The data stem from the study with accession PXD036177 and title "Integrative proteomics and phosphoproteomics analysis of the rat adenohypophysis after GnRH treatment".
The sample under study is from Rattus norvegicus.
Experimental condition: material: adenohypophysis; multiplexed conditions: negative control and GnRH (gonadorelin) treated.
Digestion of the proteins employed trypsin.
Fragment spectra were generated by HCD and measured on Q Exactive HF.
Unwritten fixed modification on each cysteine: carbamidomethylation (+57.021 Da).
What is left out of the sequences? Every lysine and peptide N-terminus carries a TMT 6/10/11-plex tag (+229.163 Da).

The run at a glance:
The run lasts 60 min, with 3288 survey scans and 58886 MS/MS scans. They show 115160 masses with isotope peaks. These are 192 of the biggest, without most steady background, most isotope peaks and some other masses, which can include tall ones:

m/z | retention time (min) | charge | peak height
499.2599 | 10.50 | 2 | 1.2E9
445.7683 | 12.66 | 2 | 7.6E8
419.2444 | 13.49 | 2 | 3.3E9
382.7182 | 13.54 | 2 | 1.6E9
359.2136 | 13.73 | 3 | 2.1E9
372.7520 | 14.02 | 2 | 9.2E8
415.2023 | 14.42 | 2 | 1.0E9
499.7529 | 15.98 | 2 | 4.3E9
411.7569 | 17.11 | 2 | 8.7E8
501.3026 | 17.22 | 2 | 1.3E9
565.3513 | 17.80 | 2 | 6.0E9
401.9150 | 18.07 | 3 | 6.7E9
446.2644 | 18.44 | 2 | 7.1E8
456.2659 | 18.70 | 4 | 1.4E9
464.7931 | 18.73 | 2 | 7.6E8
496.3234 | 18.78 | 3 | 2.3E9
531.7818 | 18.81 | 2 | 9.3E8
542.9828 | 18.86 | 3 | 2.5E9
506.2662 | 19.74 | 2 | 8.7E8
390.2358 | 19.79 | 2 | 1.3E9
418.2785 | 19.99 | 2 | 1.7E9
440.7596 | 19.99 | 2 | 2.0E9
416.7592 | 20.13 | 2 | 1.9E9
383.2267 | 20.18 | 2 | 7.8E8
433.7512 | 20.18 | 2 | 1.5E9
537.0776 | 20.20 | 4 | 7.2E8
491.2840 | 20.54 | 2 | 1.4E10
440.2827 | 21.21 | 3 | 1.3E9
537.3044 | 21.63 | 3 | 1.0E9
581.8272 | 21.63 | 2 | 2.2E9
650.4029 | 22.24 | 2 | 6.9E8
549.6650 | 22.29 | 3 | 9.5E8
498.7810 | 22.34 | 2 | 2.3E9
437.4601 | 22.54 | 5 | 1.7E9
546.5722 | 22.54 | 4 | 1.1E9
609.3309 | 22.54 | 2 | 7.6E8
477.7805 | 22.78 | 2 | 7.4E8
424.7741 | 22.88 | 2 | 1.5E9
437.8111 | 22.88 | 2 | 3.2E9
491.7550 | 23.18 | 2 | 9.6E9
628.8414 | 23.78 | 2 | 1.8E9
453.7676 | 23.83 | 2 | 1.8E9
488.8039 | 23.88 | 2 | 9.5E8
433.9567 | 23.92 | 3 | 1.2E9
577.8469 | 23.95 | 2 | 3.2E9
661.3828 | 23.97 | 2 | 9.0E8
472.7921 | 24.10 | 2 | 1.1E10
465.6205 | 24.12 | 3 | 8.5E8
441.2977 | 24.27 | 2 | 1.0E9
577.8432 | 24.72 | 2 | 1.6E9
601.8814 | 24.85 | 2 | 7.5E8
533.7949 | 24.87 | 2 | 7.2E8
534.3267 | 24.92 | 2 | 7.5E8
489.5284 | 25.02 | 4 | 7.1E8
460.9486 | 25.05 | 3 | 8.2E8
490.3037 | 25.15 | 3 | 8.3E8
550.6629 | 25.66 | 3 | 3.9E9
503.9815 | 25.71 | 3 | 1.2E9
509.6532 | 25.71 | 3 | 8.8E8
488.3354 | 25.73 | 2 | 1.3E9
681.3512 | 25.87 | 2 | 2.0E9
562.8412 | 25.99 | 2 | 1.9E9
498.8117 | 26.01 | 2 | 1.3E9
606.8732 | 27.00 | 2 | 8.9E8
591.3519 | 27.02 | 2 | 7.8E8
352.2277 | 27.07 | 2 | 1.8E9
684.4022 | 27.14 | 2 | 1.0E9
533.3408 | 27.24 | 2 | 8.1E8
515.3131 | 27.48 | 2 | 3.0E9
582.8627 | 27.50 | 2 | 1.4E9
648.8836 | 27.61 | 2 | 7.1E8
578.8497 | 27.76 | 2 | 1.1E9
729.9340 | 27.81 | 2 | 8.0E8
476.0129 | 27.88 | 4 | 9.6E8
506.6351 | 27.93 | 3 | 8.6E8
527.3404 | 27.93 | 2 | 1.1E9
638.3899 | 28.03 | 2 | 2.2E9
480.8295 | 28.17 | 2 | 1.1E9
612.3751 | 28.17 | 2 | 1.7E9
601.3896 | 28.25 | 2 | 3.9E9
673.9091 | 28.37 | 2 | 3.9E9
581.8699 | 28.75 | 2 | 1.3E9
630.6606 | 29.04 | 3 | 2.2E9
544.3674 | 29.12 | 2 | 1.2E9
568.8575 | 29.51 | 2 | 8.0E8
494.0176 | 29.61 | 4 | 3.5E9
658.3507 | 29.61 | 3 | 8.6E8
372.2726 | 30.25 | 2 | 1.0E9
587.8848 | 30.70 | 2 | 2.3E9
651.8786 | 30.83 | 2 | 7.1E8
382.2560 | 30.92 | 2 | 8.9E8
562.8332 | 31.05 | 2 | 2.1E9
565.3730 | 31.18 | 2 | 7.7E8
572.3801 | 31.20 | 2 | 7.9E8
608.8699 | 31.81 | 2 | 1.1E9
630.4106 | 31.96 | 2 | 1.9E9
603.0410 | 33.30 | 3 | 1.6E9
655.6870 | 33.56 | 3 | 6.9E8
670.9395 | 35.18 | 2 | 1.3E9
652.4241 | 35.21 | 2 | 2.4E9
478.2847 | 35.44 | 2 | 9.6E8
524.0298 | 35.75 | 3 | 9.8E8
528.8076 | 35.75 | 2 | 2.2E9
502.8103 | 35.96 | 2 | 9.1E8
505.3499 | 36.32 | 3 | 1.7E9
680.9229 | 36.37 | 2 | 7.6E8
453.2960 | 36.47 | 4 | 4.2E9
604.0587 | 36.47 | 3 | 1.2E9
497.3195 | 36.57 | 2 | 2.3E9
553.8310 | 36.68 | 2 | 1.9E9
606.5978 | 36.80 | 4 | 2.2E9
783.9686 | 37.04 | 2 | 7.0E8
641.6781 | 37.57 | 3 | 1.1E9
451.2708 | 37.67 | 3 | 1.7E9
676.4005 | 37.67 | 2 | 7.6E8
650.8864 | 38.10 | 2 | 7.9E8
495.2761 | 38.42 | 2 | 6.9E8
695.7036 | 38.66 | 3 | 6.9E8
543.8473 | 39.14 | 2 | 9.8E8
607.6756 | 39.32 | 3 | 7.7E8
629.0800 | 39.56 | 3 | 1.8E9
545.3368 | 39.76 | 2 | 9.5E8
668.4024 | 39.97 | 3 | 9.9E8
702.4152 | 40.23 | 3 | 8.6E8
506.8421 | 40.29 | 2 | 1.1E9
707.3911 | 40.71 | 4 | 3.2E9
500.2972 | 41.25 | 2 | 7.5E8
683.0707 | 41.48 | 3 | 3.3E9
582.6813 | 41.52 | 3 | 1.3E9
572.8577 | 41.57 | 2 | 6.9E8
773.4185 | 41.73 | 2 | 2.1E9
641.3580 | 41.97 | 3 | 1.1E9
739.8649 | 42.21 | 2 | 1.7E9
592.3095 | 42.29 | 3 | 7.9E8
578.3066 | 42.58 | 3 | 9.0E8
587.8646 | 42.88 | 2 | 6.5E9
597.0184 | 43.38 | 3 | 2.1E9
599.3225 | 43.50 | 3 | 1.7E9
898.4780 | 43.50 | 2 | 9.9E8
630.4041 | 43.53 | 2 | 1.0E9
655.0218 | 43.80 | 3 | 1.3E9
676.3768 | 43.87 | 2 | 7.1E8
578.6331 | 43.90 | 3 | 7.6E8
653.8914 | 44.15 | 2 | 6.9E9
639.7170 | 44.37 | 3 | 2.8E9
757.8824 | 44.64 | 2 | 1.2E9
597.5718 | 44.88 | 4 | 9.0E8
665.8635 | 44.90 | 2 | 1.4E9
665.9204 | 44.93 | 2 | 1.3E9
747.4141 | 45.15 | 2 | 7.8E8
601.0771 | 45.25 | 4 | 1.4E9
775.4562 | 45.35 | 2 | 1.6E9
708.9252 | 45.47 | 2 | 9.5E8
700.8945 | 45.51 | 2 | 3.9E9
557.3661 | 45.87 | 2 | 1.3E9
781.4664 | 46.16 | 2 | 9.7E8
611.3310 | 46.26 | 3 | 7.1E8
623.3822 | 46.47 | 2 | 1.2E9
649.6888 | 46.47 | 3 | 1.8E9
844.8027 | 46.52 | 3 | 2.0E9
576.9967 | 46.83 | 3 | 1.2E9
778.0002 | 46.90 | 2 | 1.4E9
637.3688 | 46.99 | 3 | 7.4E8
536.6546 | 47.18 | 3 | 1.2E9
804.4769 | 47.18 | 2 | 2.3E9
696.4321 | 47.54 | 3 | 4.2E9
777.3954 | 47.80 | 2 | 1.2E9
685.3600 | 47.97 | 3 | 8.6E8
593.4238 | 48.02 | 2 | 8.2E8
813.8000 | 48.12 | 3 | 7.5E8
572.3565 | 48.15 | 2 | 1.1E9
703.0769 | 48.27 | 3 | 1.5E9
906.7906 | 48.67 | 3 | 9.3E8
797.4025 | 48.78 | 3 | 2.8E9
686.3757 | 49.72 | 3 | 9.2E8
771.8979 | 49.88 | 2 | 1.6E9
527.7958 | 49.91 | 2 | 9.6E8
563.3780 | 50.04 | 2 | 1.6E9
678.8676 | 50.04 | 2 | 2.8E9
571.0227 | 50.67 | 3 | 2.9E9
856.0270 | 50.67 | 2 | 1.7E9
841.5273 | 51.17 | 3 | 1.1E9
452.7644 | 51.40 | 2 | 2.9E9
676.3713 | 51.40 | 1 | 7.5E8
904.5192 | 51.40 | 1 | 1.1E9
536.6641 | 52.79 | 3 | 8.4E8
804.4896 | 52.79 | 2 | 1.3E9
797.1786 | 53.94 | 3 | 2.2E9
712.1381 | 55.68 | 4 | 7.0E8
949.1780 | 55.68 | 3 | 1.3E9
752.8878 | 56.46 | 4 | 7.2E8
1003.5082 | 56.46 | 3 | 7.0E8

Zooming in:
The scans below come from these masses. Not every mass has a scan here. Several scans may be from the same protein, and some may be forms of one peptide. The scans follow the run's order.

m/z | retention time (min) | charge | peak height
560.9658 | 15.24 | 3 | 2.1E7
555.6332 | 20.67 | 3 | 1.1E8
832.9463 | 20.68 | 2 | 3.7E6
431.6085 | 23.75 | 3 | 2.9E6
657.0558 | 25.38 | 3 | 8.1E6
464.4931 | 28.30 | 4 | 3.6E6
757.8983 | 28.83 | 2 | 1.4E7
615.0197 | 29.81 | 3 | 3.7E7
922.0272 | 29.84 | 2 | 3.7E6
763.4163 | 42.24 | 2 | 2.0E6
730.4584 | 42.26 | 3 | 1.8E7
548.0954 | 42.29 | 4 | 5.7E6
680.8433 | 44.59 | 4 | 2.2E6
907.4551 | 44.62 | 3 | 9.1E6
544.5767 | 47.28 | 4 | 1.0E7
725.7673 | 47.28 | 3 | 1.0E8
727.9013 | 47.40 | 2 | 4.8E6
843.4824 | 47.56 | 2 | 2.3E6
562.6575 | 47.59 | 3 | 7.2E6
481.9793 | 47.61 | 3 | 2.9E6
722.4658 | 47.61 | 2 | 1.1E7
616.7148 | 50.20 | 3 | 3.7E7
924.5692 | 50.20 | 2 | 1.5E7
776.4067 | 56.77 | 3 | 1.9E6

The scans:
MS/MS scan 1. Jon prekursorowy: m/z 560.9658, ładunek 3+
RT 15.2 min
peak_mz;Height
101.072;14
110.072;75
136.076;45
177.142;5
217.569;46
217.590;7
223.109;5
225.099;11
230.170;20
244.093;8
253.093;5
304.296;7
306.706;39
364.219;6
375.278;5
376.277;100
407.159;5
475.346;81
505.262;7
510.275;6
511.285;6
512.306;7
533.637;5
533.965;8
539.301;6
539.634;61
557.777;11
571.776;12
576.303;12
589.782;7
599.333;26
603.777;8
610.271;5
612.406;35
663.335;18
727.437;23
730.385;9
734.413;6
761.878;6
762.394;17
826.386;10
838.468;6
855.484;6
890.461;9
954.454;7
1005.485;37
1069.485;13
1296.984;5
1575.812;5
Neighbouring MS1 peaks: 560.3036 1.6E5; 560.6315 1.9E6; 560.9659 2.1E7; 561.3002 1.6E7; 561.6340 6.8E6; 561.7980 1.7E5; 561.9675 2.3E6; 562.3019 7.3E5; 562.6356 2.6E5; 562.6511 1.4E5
Possible identities:
1) M[Oxidation]QASYQDHVK [99%]
From: Ribosome-binding protein 1 (Rrbp1, F1M853)
Peaks accounted for: Imm-Q 101.072; Imm-H 110.072; Imm-Y 136.076; int(DH-28) 225.099; intact tag 230.170; int(QD) 244.093; int(DH) 253.093; y3^2 306.706; y4^2 364.219; y1 376.277; int(YQD) 407.159; y2 475.346; b2 505.262; b3-64 512.306; p-64^3 539.634; b3 576.303; b4-64 599.333; b8^2 603.777; y3 612.406; b4 663.335; y4 727.437; y5-17 838.468; y5 855.484; b6-64 890.461; b6 954.454; b7-64 1005.485; b7 1069.485

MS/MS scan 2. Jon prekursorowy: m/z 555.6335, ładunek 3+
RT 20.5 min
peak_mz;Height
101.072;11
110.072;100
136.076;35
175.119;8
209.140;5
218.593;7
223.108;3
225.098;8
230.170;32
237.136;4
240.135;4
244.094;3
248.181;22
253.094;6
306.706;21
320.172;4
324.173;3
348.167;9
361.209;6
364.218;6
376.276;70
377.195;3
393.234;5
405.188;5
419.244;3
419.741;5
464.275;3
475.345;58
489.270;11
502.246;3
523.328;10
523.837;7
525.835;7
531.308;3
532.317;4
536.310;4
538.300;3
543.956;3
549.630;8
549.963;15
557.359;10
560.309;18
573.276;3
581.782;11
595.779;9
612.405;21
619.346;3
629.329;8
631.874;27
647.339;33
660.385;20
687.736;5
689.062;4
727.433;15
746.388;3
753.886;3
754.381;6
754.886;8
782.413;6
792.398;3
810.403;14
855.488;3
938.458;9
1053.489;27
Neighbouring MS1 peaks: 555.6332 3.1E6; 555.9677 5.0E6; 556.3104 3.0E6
Relative to scan 1, this peptide measures about 16.00 Da lighter. The peaks in common include scan 1's y1, y2, y3, y3^2, y4, y4^2 and y5. Moved by the same mass: scan 1's b2 to 489.270, b3 to 560.309, b4 to 647.339, b6 to 938.458, b7 to 1053.489.
Possible identities:
1) MQASYQDHVK [99%]
From: Ribosome-binding protein 1 (Rrbp1, F1M853)
Peaks accounted for: Imm-Q 101.072; Imm-H 110.072; Imm-Y 136.076; int(HV-28) 209.140; int(DH-28) 225.098; intact tag 230.170; int(HV) 237.136; int(QD) 244.094; int(DH) 253.094; y3^2 306.706; b1 361.209; y4^2 364.218; y1 376.276; y5-18^2 419.244; y5-17^2 419.741; y2 475.345; b2 489.270; a3 532.317; p-18^3 549.630; p-17^3 549.963; b3 560.309; b8^2 595.779; y3 612.405; a4 619.346; b4-18 629.329; b4 647.339; y4 727.433; a5 782.413; b5-18 792.398; b5 810.403; y5 855.488; b6 938.458; b7 1053.489

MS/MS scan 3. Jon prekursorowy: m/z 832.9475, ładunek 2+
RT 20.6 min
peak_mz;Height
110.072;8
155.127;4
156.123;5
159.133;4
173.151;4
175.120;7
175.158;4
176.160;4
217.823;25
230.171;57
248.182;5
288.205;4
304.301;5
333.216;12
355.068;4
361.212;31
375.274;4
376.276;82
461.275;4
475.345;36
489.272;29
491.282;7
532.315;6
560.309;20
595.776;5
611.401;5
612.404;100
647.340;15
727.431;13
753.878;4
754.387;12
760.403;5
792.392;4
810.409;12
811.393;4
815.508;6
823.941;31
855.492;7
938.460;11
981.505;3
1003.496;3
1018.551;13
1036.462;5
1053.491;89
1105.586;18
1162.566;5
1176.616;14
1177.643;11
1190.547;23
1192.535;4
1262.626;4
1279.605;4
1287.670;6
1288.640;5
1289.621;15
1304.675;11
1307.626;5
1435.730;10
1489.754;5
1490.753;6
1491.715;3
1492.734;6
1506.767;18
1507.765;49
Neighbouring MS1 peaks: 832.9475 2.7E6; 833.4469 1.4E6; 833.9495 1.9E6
Same neutral mass as scan 2, at another charge and at about the same time. Shared peaks include scan 2's b6, b7, b8^2, y1, y2, y3, y4 and y5.
Possible identities:
1) MQASYQDHVK [99%]
From: Ribosome-binding protein 1 (Rrbp1, F1M853)
Peaks accounted for: Imm-H 110.072; intact tag 230.171; a1 333.216; b1 361.212; y1 376.276; a2 461.275; y2 475.345; b2 489.272; a3 532.315; b3 560.309; b8^2 595.776; y3 612.404; b4 647.340; y4 727.431; b5-18 792.392; b5 810.409; p-18^2 823.941; y5 855.492; b6 938.460; y6 1018.551; b7-17 1036.462; b7 1053.491; y7 1105.586; y8 1176.616; b8 1190.547; y9-17 1287.670; b9 1289.621; y9 1304.675

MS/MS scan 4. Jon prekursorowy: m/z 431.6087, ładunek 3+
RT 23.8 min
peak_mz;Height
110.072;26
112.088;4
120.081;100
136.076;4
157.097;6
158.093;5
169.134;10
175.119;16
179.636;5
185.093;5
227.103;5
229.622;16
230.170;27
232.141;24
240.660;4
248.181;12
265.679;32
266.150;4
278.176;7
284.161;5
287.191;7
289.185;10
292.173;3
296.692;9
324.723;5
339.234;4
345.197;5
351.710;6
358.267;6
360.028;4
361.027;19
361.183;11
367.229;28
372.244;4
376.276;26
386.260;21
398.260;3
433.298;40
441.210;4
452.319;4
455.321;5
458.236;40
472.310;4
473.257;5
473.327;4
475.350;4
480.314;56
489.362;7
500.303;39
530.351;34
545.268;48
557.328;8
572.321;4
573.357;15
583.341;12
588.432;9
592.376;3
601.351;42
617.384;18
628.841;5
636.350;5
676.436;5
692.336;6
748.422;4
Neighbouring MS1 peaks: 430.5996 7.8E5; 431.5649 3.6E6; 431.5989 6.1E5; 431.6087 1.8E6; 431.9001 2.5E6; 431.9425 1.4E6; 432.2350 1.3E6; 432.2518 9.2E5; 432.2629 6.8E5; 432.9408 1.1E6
Possible identities:
1) HLPVSPGK [99%]
From: Ankyrin 2 (Ank2, F1M5N3)
Peaks accounted for: Imm-H 110.072; intact tag 230.170; b2^2 240.660; y3^2 265.679; int(PVS-18) 266.150; int(PVS) 284.161; b3^2 289.185; a1 339.234; y1-18 358.267; b1 367.229; y1 376.276; y2 433.298; a2 452.319; b2 480.314; y3 530.351; y4 617.384; b4 676.436
Looks chimeric with: GVNTFSPEGR [z=3] - y1 175.119; y2 232.141; y3 361.183; b2 386.260; y4 458.236; b3 500.303; y5 545.268; b4 601.351; y6 692.336; b5 748.422

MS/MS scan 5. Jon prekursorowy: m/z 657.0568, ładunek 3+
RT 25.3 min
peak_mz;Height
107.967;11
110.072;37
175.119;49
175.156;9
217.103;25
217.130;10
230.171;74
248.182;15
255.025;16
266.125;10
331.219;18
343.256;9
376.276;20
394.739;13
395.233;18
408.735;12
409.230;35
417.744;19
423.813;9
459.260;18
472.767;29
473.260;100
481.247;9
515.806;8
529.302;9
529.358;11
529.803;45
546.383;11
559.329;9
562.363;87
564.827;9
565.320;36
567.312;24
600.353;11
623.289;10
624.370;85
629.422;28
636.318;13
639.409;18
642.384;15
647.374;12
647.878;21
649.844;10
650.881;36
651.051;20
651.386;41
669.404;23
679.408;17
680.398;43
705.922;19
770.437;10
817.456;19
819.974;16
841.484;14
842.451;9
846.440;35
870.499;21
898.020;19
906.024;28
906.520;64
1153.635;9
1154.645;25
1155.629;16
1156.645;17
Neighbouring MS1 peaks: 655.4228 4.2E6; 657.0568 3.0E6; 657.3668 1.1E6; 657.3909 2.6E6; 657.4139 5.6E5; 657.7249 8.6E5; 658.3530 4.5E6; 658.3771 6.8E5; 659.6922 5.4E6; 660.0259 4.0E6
Possible identities:
1) TVEGTEPKPQGVIR [99%]
From: Ankyrin 2 (Ank2, F1M5N3)
Peaks accounted for: y1 175.119; intact tag 230.171; b1 331.219; b3 559.329; y8^2 562.363; b8^2 650.881; p-18^3 651.051; p-17^3 651.386; y6 669.404; y11^2 705.922; y12^2 770.437; y13^2 819.974; b12^2 841.484; b6 846.440; b13^2 898.020

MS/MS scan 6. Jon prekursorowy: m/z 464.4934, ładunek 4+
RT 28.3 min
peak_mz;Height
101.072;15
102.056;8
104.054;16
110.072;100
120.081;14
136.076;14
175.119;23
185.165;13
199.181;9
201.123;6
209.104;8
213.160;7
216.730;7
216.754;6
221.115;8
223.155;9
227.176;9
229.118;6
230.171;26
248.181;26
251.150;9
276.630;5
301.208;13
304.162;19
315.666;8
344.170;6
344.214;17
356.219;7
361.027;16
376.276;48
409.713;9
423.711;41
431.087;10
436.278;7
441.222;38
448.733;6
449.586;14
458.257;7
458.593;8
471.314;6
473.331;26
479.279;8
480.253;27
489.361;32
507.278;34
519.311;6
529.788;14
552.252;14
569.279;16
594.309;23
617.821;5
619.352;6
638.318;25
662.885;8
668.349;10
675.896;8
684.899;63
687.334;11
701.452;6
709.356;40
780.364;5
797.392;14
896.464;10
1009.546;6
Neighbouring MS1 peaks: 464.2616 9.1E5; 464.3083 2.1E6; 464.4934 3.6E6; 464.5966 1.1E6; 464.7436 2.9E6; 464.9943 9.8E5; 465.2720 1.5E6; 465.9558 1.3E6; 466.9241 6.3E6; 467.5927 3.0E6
Possible identities:
1) NYMAHLVEVQHER [99%]
From: Integrator complex subunit 1 (Ints1, F1M8D7)
Peaks accounted for: Imm-Q 101.072; Imm-E 102.056; Imm-M 104.054; Imm-H 110.072; Imm-Y 136.076; y1 175.119; int(LV-28) 185.165; int(VE-28) 201.123; int(AH) 209.104; int(LV) 213.160; y3^2 221.115; int(HL-28) 223.155; int(VE) 229.118; intact tag 230.171; int(HL) 251.150; y4-17^2 276.630; y2 304.162; b1 344.214; b5^2 423.711; y3 441.222; y7^2 448.733; a2 479.279; b6^2 480.253; b2 507.278; b7^2 529.788; y4-17 552.252; y4 569.279; b8^2 594.309; b3 638.318; y5 668.349; b4 709.356; y6-17 780.364; y6 797.392; y7 896.464; y8 1009.546

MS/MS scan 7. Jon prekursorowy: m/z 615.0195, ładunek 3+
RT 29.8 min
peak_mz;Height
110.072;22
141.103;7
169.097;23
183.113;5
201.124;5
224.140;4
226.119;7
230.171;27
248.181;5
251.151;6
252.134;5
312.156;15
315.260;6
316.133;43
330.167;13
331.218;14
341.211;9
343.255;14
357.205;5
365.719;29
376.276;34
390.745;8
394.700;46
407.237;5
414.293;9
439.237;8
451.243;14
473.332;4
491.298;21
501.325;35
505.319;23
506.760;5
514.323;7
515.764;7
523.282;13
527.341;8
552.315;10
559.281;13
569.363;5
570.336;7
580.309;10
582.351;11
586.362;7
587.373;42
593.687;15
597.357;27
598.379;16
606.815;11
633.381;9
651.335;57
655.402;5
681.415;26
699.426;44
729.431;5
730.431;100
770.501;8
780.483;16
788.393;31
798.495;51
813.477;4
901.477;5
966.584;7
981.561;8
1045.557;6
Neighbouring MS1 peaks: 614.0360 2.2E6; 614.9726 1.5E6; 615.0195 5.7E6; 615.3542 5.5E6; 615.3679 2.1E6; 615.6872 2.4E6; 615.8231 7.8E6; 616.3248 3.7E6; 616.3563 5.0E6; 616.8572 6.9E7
Possible identities:
1) TPVATVPAM[Oxidation]PQEK [99%]
From: Ribosome-binding protein 1 (Rrbp1, F1M853)
Peaks accounted for: intact tag 230.171; int(PAM[Oxidation]) 316.133; b1 331.218; y4-17^2 357.205; y4^2 365.719; y1 376.276; y5-64^2 407.237; y5^2 439.237; y2 505.319; y7^2 523.282; b3 527.341; p-64^3 593.687; b4 598.379; y3 633.381; b5-18 681.415; b5 699.426; y4 730.431; a6 770.501; b6-18 780.483; b6 798.495; b8 966.584; y7-64 981.561; y7 1045.557

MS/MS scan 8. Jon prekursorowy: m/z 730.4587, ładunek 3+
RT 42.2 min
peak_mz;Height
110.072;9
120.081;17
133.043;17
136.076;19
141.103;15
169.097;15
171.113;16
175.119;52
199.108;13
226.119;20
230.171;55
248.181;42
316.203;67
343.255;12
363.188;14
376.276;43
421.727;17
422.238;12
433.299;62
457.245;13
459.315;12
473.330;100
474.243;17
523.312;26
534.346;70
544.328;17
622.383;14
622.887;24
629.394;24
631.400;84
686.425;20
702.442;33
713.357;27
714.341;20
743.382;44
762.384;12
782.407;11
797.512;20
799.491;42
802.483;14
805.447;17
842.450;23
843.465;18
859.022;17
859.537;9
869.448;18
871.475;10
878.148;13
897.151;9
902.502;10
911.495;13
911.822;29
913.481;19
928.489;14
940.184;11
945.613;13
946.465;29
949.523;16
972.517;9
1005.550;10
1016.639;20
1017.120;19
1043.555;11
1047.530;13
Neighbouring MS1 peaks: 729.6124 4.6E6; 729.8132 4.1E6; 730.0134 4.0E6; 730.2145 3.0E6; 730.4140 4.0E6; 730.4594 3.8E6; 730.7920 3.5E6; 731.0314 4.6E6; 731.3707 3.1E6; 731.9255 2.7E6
Possible identities:
1) LQEVSTKPVYIPK [99%]
From: E3 ubiquitin/ISG15 ligase TRIM25 (Trim25, Q6P7B3)
Peaks accounted for: Imm-Y 136.076; intact tag 230.171; b1 343.255; y1 376.276; y2 473.330; b7^2 622.887; b10^2 802.483; b11^2 859.022
Looks chimeric with: EDPTAVACTFSCVM[Oxidation]K [z=3] - b2 474.243; y2 523.312; y3 622.383; b5 743.382; b6 842.450; y5 869.448; b7 913.481

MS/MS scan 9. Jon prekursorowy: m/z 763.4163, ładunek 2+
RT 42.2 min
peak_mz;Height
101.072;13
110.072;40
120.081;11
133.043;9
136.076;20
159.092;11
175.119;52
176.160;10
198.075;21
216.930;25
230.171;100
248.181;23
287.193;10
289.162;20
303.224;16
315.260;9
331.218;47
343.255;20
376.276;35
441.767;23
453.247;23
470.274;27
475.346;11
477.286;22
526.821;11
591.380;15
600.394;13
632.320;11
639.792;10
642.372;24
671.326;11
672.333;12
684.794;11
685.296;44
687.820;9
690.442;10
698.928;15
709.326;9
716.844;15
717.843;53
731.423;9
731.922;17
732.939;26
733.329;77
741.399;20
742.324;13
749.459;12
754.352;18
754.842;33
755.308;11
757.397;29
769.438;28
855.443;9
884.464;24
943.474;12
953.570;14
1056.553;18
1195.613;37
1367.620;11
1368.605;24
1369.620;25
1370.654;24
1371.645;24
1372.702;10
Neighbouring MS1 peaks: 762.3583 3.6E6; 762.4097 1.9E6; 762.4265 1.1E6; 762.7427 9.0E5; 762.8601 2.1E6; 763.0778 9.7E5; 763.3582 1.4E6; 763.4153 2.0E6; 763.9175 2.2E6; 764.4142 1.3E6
Possible identities:
1) TPVDDWIPPTR [99%]
From: E3 ubiquitin/ISG15 ligase TRIM25 (Trim25, Q6P7B3)
Peaks accounted for: Imm-W 159.092; y1 175.119; intact tag 230.171; a1 303.224; b1 331.218; y4-17 453.247; y4 470.274; b4 642.372; b5 757.397; y6 769.438; y7 884.464; b6 943.474; b7 1056.553; y10 1195.613

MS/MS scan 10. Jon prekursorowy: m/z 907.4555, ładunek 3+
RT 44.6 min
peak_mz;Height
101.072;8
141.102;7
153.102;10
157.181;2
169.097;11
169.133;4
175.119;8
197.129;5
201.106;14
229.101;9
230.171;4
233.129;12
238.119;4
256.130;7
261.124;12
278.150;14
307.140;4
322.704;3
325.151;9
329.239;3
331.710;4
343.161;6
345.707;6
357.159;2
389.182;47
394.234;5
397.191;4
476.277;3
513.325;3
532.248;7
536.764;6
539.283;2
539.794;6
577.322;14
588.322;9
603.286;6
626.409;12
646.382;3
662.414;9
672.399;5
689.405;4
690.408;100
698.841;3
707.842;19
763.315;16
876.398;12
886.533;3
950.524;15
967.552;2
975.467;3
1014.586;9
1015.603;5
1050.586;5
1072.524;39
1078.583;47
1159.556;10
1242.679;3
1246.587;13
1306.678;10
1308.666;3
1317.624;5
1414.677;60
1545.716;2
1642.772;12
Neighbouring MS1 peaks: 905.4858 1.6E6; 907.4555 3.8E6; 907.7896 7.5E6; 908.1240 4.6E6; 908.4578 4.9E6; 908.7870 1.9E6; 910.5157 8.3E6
Possible identities:
1) VM[Oxidation]TIPYQPMPASSPVICAGGQDR [99%]
From: Poly(rC) binding protein 1 (Pcbp1, A0A8I6AH91)
Peaks accounted for: Imm-Q 101.072; int(PA-28) 141.102; int(PA) 169.097; int(PV-28) 169.133; y1 175.119; int(PV) 197.129; int(PM-28) 201.106; int(PM) 229.101; intact tag 230.171; int(PY-28) 233.129; y4^2 238.119; int(PAS) 256.130; int(PY) 261.124; b1 329.239; int(PASS) 343.161; int(QPM) 357.159; int(PYQ) 389.182; int(PMPA) 397.191; b2 476.277; b3-64 513.325; y5 532.248; y10^2 536.764; int(PASSPV) 539.283; b3 577.322; y6 603.286; b4-64 626.409; a4 662.414; b4-18 672.399; b4 690.408; y14-18^2 698.841; y14^2 707.842; y7 763.315; y8 876.398; b6 950.524; y9 975.467; b7-64 1014.586; a7 1050.586; y10 1072.524; b7 1078.583; y11 1159.556; b9-64 1242.679; y12 1246.587; b9 1306.678; y13 1317.624; y14 1414.677; y15 1545.716; y16 1642.772

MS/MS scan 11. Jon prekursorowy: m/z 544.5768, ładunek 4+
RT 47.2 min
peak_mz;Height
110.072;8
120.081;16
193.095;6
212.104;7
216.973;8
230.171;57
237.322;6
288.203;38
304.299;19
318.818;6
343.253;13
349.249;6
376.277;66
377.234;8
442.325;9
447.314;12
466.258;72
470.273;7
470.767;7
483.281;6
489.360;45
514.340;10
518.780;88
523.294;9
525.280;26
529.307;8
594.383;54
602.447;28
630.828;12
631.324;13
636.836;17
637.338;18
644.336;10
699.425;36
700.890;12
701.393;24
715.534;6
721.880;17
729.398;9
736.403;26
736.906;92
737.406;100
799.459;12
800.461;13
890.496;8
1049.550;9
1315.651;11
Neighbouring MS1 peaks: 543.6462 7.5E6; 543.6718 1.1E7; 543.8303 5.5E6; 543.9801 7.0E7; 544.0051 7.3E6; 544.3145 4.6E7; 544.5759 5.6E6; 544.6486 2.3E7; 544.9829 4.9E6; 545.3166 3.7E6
Possible identities:
1) IPEHDLDPNVTIILK [99%]
From: Ribosome-binding protein 1 (Rrbp1, F1M853)
Peaks accounted for: Imm-H 110.072; intact tag 230.171; b1 343.253; y1 376.277; y2 489.360; b7^2 525.280; y3 602.447; b9^2 630.828; b9^2 isotope 631.324; y4 715.534; b11-18^2 721.880; b7 1049.550

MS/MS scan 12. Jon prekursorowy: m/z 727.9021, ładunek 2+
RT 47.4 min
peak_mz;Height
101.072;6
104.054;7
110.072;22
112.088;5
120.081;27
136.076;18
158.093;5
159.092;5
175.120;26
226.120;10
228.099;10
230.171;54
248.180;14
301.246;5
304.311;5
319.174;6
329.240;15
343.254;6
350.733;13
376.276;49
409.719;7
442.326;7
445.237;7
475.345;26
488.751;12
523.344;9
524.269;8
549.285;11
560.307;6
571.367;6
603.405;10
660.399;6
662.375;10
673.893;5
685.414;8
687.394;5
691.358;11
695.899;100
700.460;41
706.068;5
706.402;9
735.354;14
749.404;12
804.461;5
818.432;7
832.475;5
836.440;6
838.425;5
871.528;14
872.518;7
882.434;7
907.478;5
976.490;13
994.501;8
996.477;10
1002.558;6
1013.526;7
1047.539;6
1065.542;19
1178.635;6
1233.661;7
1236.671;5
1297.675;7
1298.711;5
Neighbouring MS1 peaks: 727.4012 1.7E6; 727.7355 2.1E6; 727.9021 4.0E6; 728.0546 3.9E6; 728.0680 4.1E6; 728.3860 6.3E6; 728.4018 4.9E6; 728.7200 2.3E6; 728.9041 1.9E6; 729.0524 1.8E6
Possible identities:
1) VLENFLTM[Oxidation]SR [90%]
From: E3 ubiquitin/ISG15 ligase TRIM25 (Trim25, Q6P7B3)
Peaks accounted for: Imm-M 104.054; Imm-R-17 112.088; Imm-F 120.081; y1-17 158.093; y1 175.120; intact tag 230.171; a1 301.246; b1 329.240; b2 442.326; b3 571.367; b4 685.414; p-64^2 695.899; b5 832.475
Looks chimeric with: FGDLSSASAIMGNPQVK [z=3] - y1 376.276; y2 475.345; y3 603.405; b4 662.375; y4 700.460; b5 749.404; b6 836.440; y6 871.528; b7 907.478; y7 1002.558; b9 1065.542; b10 1178.635

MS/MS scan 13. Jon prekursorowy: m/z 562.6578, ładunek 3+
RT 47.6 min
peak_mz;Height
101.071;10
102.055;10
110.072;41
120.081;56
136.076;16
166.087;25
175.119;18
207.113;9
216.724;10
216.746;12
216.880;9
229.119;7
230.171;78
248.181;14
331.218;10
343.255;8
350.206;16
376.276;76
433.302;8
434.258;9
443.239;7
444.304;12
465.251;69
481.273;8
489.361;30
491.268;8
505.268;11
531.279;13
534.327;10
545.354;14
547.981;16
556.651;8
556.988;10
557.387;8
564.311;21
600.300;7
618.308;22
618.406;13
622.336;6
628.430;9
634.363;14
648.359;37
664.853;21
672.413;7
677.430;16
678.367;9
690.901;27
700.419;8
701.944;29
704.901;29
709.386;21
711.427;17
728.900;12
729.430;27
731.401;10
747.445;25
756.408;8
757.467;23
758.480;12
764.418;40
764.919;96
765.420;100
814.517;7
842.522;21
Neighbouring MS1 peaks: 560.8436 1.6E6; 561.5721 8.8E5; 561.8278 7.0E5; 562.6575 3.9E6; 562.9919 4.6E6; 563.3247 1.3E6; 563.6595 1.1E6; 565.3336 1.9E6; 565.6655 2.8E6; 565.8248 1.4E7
Possible identities:
1) TILAETEGMLK plus a sodium ion in place of a proton (+21.982 Da), site not determined [90%]
From: Ribosome-binding protein 1 (Rrbp1, F1M853)
Peaks accounted for: Imm-E 102.055; intact tag 230.171; b1 331.218; y1 376.276; b2 444.304; y6^2 465.251; y2 489.361; p-18^3 556.651; p-17^3 556.988; b3 557.387; b4 628.430; y4 677.430; b5 757.467

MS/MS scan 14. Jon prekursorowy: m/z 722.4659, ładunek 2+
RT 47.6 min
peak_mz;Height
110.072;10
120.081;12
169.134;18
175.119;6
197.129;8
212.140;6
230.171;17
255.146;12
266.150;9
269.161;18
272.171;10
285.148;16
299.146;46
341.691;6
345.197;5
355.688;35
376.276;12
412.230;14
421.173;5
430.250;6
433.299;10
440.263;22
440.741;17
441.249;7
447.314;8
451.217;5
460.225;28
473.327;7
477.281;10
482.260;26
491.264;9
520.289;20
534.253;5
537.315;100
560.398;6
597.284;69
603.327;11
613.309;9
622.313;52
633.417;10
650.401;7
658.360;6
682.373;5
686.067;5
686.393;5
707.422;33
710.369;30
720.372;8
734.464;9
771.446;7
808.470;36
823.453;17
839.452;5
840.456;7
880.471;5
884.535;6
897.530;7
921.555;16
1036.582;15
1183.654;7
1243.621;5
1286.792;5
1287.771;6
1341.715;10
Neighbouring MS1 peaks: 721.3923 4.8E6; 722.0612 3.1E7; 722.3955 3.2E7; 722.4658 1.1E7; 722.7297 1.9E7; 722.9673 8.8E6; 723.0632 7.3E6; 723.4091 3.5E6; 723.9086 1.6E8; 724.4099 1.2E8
Possible identities:
1) AEVELILAK [90%]
From: E3 ubiquitin/ISG15 ligase TRIM25 (Trim25, Q6P7B3)
Peaks accounted for: intact tag 230.171; y1 376.276; b2 430.250; y2 447.314; y3 560.398; b4 658.360; b5 771.446; b6 884.535

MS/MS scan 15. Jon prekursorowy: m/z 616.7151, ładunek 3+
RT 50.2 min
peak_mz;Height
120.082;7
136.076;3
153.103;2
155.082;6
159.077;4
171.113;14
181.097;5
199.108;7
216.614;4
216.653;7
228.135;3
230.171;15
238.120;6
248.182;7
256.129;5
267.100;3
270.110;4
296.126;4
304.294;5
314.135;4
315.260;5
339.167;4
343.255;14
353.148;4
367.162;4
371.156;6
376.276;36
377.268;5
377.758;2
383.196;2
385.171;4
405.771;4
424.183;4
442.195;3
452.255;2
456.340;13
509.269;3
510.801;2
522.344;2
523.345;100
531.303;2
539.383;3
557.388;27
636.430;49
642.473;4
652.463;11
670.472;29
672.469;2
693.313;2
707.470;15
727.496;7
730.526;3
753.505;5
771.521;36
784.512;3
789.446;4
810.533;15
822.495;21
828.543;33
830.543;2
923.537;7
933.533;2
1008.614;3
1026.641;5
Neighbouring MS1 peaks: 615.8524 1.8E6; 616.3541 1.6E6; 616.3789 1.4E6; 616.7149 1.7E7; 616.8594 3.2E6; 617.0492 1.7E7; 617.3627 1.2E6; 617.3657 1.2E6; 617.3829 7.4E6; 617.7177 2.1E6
Possible identities:
1) IITLTGPTN[Deamidated]AIFK [99%]
From: Poly(rC) binding protein 1 (Pcbp1, A0A8I6AH91)
Peaks accounted for: Imm-F 120.082; int(GP) 155.082; int(TG) 159.077; int(PT-28) 171.113; int(PT-18) 181.097; int(PT) 199.108; intact tag 230.171; int(TGP-18) 238.120; int(TGP) 256.129; int(PTN[Deamidated]-18) 296.126; int(PTN[Deamidated]) 314.135; a1 315.260; b1 343.255; int(GPTN[Deamidated]) 371.156; y1 376.276; int(PTN[Deamidated]A) 385.171; b2 456.340; y7^2 510.801; y2 523.345; b3-18 539.383; b3 557.388; y3 636.430; a4 642.473; b4-18 652.463; b4 670.472; y4 707.470; b5-18 753.505; b5 771.521; b6-18 810.533; y5 822.495; b6 828.543; y6 923.537; b8 1026.641

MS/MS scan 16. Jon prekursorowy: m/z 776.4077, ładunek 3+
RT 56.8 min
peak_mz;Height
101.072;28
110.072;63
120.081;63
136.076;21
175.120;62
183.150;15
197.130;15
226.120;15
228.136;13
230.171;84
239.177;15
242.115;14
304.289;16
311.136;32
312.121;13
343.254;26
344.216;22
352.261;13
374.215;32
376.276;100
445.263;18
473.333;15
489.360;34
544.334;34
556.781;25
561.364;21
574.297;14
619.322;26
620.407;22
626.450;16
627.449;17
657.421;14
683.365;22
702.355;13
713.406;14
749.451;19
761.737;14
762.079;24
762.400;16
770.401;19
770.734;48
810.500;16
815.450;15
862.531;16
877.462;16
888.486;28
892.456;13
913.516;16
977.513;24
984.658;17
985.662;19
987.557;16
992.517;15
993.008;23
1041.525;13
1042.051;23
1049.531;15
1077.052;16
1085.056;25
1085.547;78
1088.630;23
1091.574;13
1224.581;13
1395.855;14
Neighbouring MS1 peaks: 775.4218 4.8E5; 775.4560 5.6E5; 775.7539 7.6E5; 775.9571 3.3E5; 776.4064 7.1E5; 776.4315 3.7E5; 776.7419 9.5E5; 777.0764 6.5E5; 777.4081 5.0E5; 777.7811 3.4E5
Possible identities:
1) NTVLCAVVEQFLQAEQAR with a sodium ion in place of a proton (+21.982 Da); the site is not settled [90%]
From: E3 ubiquitin/ISG15 ligase TRIM25 (Trim25, Q6P7B3)
Peaks accounted for: Imm-Q 101.072; Imm-F 120.081; y1 175.120; intact tag 230.171; b1 344.216; y3 374.215; b2 445.263; b3 544.334; y5 574.297; b4 657.421; y6 702.355; p-18^3 770.401; p-17^3 770.734; y7 815.450; b6 888.486; y15^2 892.456; b7 987.557; y17^2 992.517; y10-17 1224.581

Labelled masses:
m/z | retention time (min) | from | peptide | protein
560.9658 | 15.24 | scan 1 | M[Oxidation]QASYQDHVK | Rrbp1
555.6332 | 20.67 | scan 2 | MQASYQDHVK | Rrbp1
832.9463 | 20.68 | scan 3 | MQASYQDHVK | Rrbp1
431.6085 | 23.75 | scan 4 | HLPVSPGK | Ank2
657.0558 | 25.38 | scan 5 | TVEGTEPKPQGVIR | Ank2
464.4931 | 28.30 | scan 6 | NYMAHLVEVQHER | Ints1
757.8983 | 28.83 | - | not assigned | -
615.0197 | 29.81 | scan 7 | TPVATVPAM[Oxidation]PQEK | Rrbp1
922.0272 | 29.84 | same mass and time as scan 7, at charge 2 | TPVATVPAM[Oxidation]PQEK | Rrbp1
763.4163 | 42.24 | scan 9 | TPVDDWIPPTR | Trim25
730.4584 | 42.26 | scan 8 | LQEVSTKPVYIPK | Trim25
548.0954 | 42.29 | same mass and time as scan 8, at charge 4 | LQEVSTKPVYIPK | Trim25
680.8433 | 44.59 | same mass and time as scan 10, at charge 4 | VM[Oxidation]TIPYQPMPASSPVICAGGQDR | Pcbp1
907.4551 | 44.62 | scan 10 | VM[Oxidation]TIPYQPMPASSPVICAGGQDR | Pcbp1
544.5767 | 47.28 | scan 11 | IPEHDLDPNVTIILK | Rrbp1
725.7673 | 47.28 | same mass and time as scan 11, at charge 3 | IPEHDLDPNVTIILK | Rrbp1
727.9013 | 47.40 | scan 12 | VLENFLTM[Oxidation]SR | Trim25
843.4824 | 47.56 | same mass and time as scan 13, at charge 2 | TILAETEGMLK with a sodium ion in place of a proton (+21.982 Da) (unlocalised) | Rrbp1
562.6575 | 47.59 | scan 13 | TILAETEGMLK, carrying a sodium ion in place of a proton (+21.982 Da) at an undetermined site | Rrbp1
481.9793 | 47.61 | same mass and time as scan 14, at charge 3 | AEVELILAK | Trim25
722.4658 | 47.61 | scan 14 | AEVELILAK | Trim25
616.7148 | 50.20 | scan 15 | IITLTGPTN[Deamidated]AIFK | Pcbp1
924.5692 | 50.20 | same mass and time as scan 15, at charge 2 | IITLTGPTN[Deamidated]AIFK | Pcbp1
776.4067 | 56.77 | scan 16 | NTVLCAVVEQFLQAEQAR, carrying a sodium ion in place of a proton (+21.982 Da) at an undetermined site | Trim25

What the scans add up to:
- Scans 1, 2, 3, 7, 11 and 13: 4 peptides of Ribosome-binding protein 1 (Rrbp1, F1M853). These scans cover residues 83-97, 119-131, 812-821 and 1180-1190 of its 1453 residues.
- Scans 4 and 5: 2 peptides of Ankyrin 2 (Ank2, F1M5N3). These scans cover residues 1917-1924 and 2351-2364 of its 4017 residues.
- Scans 8, 9, 12, 14 and 16: 5 peptides of E3 ubiquitin/ISG15 ligase TRIM25 (Trim25, Q6P7B3). These scans cover residues 66-94, 292-300, 313-325 and 454-463 of its 643 residues.
- Scans 10 and 15: 2 peptides of Poly(rC) binding protein 1 (Pcbp1, A0A8I6AH91). These scans cover residues 58-70 and 178-200 of its 356 residues.